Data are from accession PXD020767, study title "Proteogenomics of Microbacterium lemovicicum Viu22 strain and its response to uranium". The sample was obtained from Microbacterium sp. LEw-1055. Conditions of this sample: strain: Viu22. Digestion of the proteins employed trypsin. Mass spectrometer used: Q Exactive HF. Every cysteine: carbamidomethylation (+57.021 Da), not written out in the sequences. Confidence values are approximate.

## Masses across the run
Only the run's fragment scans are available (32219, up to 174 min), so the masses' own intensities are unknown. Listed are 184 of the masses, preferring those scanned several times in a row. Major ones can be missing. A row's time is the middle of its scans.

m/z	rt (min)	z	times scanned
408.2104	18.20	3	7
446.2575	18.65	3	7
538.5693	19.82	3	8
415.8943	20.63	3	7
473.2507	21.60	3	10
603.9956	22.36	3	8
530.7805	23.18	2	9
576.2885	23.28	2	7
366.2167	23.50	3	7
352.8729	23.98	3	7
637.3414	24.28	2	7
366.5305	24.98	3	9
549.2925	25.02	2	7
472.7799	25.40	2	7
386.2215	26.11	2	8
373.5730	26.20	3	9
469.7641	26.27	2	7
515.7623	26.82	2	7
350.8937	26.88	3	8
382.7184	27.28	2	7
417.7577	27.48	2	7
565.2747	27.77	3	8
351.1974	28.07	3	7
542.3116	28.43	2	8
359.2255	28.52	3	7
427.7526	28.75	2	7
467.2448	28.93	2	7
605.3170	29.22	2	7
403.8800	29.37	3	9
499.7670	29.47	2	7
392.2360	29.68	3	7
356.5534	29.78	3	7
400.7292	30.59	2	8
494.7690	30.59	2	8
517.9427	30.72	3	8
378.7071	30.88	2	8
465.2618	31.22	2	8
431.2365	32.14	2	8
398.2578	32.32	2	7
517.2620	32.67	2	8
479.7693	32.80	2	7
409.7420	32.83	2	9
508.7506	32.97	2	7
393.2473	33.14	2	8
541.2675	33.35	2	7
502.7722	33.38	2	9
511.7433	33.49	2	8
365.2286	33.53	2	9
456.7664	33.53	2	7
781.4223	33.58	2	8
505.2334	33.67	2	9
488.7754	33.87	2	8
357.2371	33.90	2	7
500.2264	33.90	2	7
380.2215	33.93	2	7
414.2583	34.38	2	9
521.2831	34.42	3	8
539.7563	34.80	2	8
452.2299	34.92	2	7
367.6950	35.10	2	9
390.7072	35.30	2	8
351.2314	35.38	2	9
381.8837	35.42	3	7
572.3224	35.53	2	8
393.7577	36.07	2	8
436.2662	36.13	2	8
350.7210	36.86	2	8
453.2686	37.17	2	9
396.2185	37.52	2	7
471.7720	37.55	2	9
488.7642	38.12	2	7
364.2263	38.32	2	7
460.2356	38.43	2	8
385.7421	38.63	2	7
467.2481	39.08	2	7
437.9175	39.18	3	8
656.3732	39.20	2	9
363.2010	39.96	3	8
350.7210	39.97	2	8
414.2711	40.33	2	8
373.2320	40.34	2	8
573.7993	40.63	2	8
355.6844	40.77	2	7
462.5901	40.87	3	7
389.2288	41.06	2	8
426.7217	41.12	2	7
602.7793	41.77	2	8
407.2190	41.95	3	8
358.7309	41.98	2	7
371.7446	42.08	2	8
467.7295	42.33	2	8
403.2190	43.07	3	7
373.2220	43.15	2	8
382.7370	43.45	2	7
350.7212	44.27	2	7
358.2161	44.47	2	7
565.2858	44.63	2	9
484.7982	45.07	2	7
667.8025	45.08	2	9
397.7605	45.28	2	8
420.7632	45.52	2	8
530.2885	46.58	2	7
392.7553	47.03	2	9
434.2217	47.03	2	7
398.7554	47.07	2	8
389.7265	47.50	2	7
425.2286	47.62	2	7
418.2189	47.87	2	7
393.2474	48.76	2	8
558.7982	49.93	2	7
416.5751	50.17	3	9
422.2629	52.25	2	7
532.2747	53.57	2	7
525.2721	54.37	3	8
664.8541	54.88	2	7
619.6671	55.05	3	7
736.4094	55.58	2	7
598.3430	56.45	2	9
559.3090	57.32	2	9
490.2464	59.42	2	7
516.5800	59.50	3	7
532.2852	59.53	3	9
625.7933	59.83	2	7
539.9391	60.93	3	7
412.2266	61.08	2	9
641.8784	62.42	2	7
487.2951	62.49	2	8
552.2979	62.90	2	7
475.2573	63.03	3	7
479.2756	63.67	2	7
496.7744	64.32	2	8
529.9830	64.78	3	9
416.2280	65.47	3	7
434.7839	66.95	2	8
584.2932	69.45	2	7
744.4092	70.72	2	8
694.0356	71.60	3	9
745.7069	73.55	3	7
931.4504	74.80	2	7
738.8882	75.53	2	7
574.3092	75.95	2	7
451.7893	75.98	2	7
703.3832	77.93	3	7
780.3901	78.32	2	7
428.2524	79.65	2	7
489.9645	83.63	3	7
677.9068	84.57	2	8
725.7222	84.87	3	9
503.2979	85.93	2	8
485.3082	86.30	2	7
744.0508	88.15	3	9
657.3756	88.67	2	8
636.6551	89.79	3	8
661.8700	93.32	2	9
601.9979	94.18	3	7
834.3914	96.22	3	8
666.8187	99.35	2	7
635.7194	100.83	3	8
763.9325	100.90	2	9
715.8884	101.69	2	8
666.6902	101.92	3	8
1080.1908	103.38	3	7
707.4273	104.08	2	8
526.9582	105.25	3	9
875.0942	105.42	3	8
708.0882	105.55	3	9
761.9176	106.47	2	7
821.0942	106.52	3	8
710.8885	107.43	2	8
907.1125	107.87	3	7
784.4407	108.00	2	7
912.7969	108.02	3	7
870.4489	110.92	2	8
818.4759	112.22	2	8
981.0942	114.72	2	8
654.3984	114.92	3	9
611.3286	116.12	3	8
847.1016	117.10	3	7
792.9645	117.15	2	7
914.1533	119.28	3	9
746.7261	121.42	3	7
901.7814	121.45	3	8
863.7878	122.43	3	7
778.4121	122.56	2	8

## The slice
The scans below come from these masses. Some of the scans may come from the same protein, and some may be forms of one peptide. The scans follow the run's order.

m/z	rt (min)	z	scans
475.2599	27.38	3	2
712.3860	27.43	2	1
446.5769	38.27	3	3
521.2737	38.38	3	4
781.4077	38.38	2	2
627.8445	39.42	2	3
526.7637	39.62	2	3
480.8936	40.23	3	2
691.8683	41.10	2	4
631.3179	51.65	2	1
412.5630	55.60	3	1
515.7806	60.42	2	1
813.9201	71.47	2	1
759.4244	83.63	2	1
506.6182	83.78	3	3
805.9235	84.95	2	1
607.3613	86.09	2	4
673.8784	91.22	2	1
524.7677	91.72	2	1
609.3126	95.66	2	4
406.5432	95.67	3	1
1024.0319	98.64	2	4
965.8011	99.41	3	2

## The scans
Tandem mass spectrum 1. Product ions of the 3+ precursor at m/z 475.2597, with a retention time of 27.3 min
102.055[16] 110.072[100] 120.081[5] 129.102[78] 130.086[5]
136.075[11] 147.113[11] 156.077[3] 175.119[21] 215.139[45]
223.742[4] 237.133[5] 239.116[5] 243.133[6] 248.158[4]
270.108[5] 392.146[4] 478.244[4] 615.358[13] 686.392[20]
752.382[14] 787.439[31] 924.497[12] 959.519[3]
Sequence: LEGTVHTAAQQIR (0.99)
Peak identities: 175.119 (y1), 615.358 (y5), 686.392 (y6), 787.439 (y7), 924.497 (y8), 243.133 (b2), 215.139 (a2), 237.133 (VH internal), 102.055 (E immonium), 110.072 (H immonium)

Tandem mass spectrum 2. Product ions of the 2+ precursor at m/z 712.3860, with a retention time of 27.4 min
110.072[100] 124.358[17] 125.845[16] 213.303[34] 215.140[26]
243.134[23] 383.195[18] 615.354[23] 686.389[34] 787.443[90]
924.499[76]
Same neutral mass as scan 1, at another charge and at about the same time. Shared peaks include scan 1's b2, y5, y6, y7 and y8.
Sequence: LEGTVHTAAQQIR (0.90)
Peak identities: 615.354 (y5), 686.389 (y6), 787.443 (y7), 924.499 (y8), 243.134 (b2), 383.195 (b4-H2O), 215.140 (a2), 110.072 (H immonium)

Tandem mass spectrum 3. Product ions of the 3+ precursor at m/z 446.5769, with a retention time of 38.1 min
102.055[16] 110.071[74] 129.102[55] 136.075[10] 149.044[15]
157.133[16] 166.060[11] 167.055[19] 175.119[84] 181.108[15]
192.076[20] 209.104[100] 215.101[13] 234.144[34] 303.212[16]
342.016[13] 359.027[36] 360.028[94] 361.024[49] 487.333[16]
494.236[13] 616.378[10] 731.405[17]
Sequence: AHVDAIDEALKR (0.99)
Peak identities: 175.119 (y1), 303.212 (y2), 487.333 (y4), 616.378 (y5), 731.405 (y6), 209.104 (b2), 494.236 (b5), 181.108 (a2), 215.101 (VD internal), 102.055 (E immonium), 110.071 (H immonium)

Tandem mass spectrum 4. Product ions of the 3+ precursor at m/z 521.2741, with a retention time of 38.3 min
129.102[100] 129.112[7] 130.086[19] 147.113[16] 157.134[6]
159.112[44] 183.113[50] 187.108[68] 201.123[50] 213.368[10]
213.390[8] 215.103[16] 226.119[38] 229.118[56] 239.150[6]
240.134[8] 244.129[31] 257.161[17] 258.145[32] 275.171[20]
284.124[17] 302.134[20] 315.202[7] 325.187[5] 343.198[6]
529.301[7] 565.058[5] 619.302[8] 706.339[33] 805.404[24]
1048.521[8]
Sequence: LDVSVDKVSGSAEQK (0.99)
Peak identities: 147.113 (y1), 275.171 (y2), 619.302 (y6), 706.339 (y7), 805.404 (y8), 1048.521 (y10), 229.118 (b2), 129.102 (y1-H2O), 130.086 (y1-NH3), 257.161 (y2-H2O), 258.145 (y2-NH3), 201.123 (a2), 226.119 (VSG-H2O internal), 244.129 (VSG internal), 284.124 (DVS-H2O internal), 302.134 (DVS internal), 315.202 (KVS internal), 343.198 (VDK internal)

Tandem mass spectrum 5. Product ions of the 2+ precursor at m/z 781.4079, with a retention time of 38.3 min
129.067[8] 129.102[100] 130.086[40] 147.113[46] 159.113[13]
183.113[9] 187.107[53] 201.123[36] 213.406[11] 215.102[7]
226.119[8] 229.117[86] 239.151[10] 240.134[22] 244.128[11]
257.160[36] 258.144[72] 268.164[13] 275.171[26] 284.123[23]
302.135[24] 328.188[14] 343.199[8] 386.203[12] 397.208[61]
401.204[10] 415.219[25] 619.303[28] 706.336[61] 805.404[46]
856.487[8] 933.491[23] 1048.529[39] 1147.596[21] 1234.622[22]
The same neutral mass as scan 4, at another charge and at about the same time. The peaks in common include that scan's b2, y1, y2, y6, y7, y8 and y10.
Sequence: LDVSVDKVSGSAEQK (0.99)
Peak identities: 147.113 (y1), 275.171 (y2), 619.303 (y6), 706.336 (y7), 805.404 (y8), 933.491 (y9), 1048.529 (y10), 1147.596 (y11), 1234.622 (y12), 229.117 (b2), 328.188 (b3), 415.219 (b4), 856.487 (b8), 129.102 (y1-H2O), 130.086 (y1-NH3), 257.160 (y2-H2O), 258.144 (y2-NH3), 386.203 (y3-H2O), 397.208 (b4-H2O), 201.123 (a2), 159.113 (VS-CO internal), 187.107 (VS internal), 215.102 (DV internal), 244.128 (DK internal), 284.123 (DVS-H2O internal), 302.135 (DVS internal), 343.199 (VDK internal), 401.204 (DVSV internal)

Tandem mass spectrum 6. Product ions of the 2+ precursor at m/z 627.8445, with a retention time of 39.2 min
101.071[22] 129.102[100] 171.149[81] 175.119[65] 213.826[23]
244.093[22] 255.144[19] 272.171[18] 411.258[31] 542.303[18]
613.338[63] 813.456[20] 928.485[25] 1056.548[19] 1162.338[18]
Sequence: VVQDSLAAAGAPR (0.99)
Peak identities: 175.119 (y1), 272.171 (y2), 542.303 (y6), 613.338 (y7), 813.456 (y9), 928.485 (y10), 1056.548 (y11), 255.144 (y2-NH3), 171.149 (a2), 244.093 (QD internal), 101.071 (Q immonium)

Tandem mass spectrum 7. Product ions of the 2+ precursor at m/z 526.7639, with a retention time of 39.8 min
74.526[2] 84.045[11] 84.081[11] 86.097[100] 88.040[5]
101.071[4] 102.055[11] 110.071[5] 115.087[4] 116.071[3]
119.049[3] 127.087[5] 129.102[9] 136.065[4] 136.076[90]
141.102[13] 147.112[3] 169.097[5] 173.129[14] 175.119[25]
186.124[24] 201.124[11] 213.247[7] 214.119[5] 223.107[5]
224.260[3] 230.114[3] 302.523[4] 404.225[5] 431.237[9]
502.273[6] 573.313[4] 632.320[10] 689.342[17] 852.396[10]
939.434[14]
Sequence: ISYGPMTQR (0.99)
Peak identities: 175.119 (y1), 404.225 (y3), 632.320 (y5), 689.342 (y6), 852.396 (y7), 939.434 (y8), 201.124 (b2), 173.129 (a2), 230.114 (TQ internal), 84.045 (Q-NH3 immonium), 86.097 (L/I immonium), 101.071 (Q immonium), 136.076 (Y immonium)

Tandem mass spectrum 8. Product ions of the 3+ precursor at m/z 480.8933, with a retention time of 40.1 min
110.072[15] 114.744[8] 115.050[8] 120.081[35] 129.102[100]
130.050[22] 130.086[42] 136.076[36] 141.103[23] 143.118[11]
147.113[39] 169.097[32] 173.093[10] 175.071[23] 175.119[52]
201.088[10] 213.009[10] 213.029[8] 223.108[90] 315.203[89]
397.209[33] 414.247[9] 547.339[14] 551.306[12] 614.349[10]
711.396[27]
Sequence: no reliable match

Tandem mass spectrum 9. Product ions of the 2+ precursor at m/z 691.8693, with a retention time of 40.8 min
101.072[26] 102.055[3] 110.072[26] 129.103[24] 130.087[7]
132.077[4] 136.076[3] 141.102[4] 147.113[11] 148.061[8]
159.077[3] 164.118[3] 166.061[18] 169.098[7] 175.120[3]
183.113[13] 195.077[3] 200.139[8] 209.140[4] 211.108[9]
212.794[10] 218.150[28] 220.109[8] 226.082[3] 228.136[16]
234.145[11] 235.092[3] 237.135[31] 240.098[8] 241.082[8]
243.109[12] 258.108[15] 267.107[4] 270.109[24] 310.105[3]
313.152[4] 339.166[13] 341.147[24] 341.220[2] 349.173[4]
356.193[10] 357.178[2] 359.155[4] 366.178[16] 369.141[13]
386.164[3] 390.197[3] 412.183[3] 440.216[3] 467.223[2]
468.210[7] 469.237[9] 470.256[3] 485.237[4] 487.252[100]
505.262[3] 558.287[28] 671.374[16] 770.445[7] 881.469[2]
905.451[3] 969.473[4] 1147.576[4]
Sequence: LNQEQVLAPGDAK (0.99)
Peak identities: 147.113 (y1), 218.150 (y2), 390.197 (y4), 487.252 (y5), 558.287 (y6), 671.374 (y7), 770.445 (y8), 228.136 (b2), 356.193 (b3), 485.237 (b4), 129.103 (y1-H2O), 130.087 (y1-NH3), 469.237 (y5-H2O), 881.469 (y9-NH3), 211.108 (b2-NH3), 339.166 (b3-NH3), 467.223 (b4-H2O), 468.210 (b4-NH3), 1147.576 (b11-H2O), 200.139 (a2), 141.102 (AP-CO internal), 169.098 (AP internal), 240.098 (QE-H2O internal), 243.109 (NQ internal), 258.108 (QE internal), 270.109 (PGD internal), 341.147 (APGD internal), 341.220 (QVL internal), 357.178 (EQV internal), 386.164 (QEQ internal), 101.072 (Q immonium), 102.055 (E immonium)

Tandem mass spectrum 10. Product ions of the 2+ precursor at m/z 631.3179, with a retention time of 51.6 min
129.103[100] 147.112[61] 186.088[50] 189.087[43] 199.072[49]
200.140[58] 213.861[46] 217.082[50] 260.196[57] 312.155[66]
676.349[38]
Sequence: ESLANATADELK (0.90)
Peak identities: 147.112 (y1), 260.196 (y2), 676.349 (y6), 217.082 (b2), 129.103 (y1-H2O), 199.072 (b2-H2O), 312.155 (b3-H2O), 189.087 (a2), 186.088 (AN internal)

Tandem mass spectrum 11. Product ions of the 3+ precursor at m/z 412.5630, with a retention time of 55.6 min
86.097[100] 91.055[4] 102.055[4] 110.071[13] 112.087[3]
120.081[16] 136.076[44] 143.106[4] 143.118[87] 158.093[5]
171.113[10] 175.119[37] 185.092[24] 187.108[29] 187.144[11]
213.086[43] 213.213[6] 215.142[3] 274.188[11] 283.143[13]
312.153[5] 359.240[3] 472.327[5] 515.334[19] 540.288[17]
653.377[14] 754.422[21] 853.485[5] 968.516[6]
Sequence: GLPDVTLEHVR (0.99)
Peak identities: 175.119 (y1), 274.188 (y2), 540.288 (y4), 653.377 (y5), 754.422 (y6), 853.485 (y7), 968.516 (y8), 171.113 (b2), 158.093 (y1-NH3), 143.118 (a2), 185.092 (PD-CO internal), 213.086 (PD internal), 312.153 (PDV internal), 86.097 (L/I immonium), 102.055 (E immonium), 110.071 (H immonium), 112.087 (R-NH3 immonium)

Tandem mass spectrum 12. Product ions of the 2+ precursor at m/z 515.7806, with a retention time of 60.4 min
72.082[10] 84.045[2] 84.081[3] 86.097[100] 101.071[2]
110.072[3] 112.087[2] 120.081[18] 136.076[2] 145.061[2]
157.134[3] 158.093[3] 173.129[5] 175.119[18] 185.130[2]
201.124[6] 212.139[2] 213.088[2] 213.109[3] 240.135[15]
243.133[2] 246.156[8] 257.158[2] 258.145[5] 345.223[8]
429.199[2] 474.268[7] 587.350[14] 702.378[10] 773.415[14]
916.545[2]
Sequence: GSLADLEAVR (0.99)
Peak identities: 175.119 (y1), 345.223 (y3), 474.268 (y4), 587.350 (y5), 702.378 (y6), 773.415 (y7), 145.061 (b2), 258.145 (b3), 158.093 (y1-NH3), 257.158 (y2-NH3), 240.135 (b3-H2O), 157.134 (LA-CO internal), 173.129 (SL-CO internal), 185.130 (LA internal), 201.124 (SL internal), 243.133 (LE internal), 429.199 (ADLE internal), 72.082 (V immonium), 84.045 (E-H2O immonium), 86.097 (L/I immonium), 112.087 (R-NH3 immonium)

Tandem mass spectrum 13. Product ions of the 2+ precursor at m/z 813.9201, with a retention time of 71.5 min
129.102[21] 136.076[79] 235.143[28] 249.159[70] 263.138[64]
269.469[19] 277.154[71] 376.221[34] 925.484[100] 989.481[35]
Sequence: YLVYVPAGAM(ox)NGISR (0.60)
Peak identities: 989.481 (y10), 277.154 (b2), 376.221 (b3), 925.484 (y10-CH4SO), 249.159 (a2), 235.143 (VY-CO internal), 263.138 (VY internal), 136.076 (Y immonium)

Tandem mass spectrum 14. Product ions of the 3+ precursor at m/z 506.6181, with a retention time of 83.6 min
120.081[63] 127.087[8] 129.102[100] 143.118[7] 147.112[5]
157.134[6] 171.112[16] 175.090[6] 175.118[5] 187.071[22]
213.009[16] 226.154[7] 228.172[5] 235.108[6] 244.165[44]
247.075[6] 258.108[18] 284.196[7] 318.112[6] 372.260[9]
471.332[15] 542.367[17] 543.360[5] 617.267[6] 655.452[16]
Sequence: IGEAMDFVLAVKPK (0.99)
Peak identities: 147.112 (y1), 244.165 (y2), 372.260 (y3), 471.332 (y4), 542.367 (y5), 655.452 (y6), 171.112 (b2), 617.267 (b6), 129.102 (y1-H2O), 226.154 (y2-H2O), 143.118 (a2), 187.071 (GE internal), 228.172 (VK internal), 247.075 (MD internal), 258.108 (GEA internal), 284.196 (VLA internal), 318.112 (AMD internal), 120.081 (F immonium)

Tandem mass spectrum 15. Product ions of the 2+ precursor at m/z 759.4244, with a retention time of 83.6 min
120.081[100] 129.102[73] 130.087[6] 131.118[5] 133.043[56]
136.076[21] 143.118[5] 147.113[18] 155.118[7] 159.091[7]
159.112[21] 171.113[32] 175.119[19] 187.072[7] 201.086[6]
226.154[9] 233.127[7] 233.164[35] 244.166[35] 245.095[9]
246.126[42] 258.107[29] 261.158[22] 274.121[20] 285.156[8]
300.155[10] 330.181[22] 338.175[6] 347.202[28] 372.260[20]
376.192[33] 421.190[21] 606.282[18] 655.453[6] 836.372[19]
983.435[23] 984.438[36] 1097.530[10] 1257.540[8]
The same neutral mass as scan 14, in a different charge state and at about the same time. Shared peaks include scan 14's b2, y1, y2, y3 and y6.
Sequence: IGEAMDFVLAVKPK (0.90)
Peak identities: 147.113 (y1), 244.166 (y2), 372.260 (y3), 655.453 (y6), 171.113 (b2), 300.155 (b3), 129.102 (y1-H2O), 130.087 (y1-NH3), 226.154 (y2-H2O), 143.118 (a2), 258.107 (GEA internal), 120.081 (F immonium)
Likely also present: FLCIFTESGDTAR (2+), giving 175.119 (y1), 261.158 (b2), 347.202 (y3), 421.190 (b3), 606.282 (y6), 836.372 (y8)

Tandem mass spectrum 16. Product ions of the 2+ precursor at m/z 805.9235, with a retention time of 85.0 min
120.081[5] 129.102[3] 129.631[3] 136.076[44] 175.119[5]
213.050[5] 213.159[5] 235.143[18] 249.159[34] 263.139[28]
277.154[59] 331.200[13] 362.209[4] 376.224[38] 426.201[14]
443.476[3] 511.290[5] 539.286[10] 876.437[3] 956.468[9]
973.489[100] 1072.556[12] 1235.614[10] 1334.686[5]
Sequence: YLVYVPAGAMNGISR (0.90)
Peak identities: 175.119 (y1), 876.437 (y9), 973.489 (y10), 1072.556 (y11), 1235.614 (y12), 1334.686 (y13), 277.154 (b2), 376.224 (b3), 539.286 (b4), 956.468 (y10-NH3), 249.159 (a2), 511.290 (a4), 213.159 (LV internal), 235.143 (VY-CO internal), 263.139 (VY internal), 362.209 (VYV internal), 136.076 (Y immonium)

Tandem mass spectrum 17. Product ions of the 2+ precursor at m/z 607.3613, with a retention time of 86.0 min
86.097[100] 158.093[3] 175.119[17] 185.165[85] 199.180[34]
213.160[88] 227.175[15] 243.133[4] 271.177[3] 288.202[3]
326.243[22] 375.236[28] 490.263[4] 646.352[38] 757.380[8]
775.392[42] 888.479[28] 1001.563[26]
Sequence: VLLIEGVDSLR (0.99)
Peak identities: 175.119 (y1), 288.202 (y2), 375.236 (y3), 490.263 (y4), 646.352 (y6), 775.392 (y7), 888.479 (y8), 1001.563 (y9), 213.160 (b2), 326.243 (b3), 158.093 (y1-NH3), 271.177 (y2-NH3), 757.380 (y7-H2O), 185.165 (a2), 199.180 (LL-CO internal), 227.175 (LL internal), 243.133 (IE internal), 86.097 (L/I immonium)

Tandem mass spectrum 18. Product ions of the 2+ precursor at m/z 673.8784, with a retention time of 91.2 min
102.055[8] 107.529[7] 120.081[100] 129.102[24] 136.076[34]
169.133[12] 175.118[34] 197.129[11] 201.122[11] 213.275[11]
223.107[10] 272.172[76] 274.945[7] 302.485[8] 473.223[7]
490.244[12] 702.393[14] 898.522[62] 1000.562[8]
Sequence: ISFTPVIVPMSR (0.80)
Peak identities: 175.118 (y1), 490.244 (y4), 702.393 (y6), 898.522 (y8), 201.122 (b2), 473.223 (y4-NH3), 169.133 (PV-CO internal), 197.129 (PV internal), 120.081 (F immonium)

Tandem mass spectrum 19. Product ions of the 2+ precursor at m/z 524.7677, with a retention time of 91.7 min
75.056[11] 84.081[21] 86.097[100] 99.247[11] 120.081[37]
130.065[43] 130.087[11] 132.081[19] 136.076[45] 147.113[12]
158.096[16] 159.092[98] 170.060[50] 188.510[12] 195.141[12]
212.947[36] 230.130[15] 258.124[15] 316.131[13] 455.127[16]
Sequence: WAVWEMVK (0.30)
Peak identities: 147.113 (y1), 258.124 (b2), 130.087 (y1-NH3), 230.130 (a2), 84.081 (K-NH3 immonium), 159.092 (W immonium)

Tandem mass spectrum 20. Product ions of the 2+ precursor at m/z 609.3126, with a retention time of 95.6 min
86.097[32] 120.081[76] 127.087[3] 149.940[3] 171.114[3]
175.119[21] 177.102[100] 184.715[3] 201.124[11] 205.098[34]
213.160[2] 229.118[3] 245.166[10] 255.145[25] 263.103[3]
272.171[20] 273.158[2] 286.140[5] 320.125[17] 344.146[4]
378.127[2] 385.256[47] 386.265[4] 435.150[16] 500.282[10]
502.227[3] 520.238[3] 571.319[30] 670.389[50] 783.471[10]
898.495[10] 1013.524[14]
Sequence: GFDDIVADLPR (0.99)
Peak identities: 175.119 (y1), 272.171 (y2), 385.256 (y3), 500.282 (y4), 571.319 (y5), 670.389 (y6), 783.471 (y7), 898.495 (y8), 1013.524 (y9), 205.098 (b2), 320.125 (b3), 435.150 (b4), 255.145 (y2-NH3), 177.102 (a2), 171.114 (VA internal), 201.124 (DI-CO internal), 213.160 (IV internal), 229.118 (DI internal), 263.103 (FD internal), 286.140 (VAD internal), 344.146 (DDI internal), 378.127 (FDD internal), 86.097 (L/I immonium), 120.081 (F immonium)

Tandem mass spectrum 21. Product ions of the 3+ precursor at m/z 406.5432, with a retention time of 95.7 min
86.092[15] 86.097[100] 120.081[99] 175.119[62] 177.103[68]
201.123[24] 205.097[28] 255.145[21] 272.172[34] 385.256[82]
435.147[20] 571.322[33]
Same neutral mass as scan 20, in a different charge state and at about the same time. Shared peaks include scan 20's b2, b4, y1, y2, y3 and y5.
Sequence: GFDDIVADLPR (0.99)
Peak identities: 175.119 (y1), 272.172 (y2), 385.256 (y3), 571.322 (y5), 205.097 (b2), 435.147 (b4), 255.145 (y2-NH3), 177.103 (a2), 86.097 (L/I immonium), 120.081 (F immonium)

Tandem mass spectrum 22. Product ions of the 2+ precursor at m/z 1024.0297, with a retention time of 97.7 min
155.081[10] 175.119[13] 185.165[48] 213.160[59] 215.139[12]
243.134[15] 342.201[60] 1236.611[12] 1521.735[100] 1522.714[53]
Sequence: VIEIAPGMVQTEEFTLNR (0.90)
Peak identities: 175.119 (y1), 1236.611 (y10), 1521.735 (y13), 213.160 (b2), 342.201 (b3), 185.165 (a2), 155.081 (PG internal), 215.139 (TL internal), 243.134 (IE internal)

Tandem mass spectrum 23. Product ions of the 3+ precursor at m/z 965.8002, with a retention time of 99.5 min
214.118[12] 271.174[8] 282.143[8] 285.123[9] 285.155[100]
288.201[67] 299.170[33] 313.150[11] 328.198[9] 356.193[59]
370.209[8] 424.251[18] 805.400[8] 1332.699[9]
Sequence: AVNALEEDYTQLTDEELRSETAELR (0.60)
Peak identities: 288.201 (y2), 805.400 (y7), 1332.699 (y11), 285.155 (b3), 356.193 (b4), 271.174 (y2-NH3), 328.198 (a4), 214.118 (VN internal), 299.170 (NAL internal)

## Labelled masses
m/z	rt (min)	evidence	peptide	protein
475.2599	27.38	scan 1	LEGTVHTAAQQIR	-
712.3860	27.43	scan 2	LEGTVHTAAQQIR	-
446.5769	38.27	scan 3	AHVDAIDEALKR	-
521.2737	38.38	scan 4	LDVSVDKVSGSAEQK	-
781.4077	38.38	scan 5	LDVSVDKVSGSAEQK	-
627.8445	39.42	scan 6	VVQDSLAAAGAPR	-
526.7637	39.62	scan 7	ISYGPMTQR	-
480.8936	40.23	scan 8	not assigned	-
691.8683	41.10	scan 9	LNQEQVLAPGDAK	-
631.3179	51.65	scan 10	ESLANATADELK	-
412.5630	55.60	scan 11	GLPDVTLEHVR	-
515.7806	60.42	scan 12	GSLADLEAVR	indole-3-glycerol-phosphate synthase (A0A147F3L7)
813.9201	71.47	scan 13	YLVYVPAGAM(ox)NGISR (uncertain)	-
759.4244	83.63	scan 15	IGEAMDFVLAVKPK	-
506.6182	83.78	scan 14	IGEAMDFVLAVKPK	-
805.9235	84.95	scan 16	YLVYVPAGAMNGISR	-
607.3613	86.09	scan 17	VLLIEGVDSLR	-
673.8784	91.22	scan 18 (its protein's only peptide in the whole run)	ISFTPVIVPMSR (uncertain)	argC, if the peptide is right (rests on one peptide)
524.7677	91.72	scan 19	WAVWEMVK (only a guess)	fabH, if the peptide is right
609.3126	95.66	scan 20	GFDDIVADLPR	-
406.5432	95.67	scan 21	GFDDIVADLPR	-
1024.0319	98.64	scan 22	VIEIAPGMVQTEEFTLNR	-
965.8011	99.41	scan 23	AVNALEEDYTQLTDEELRSETAELR (uncertain)	-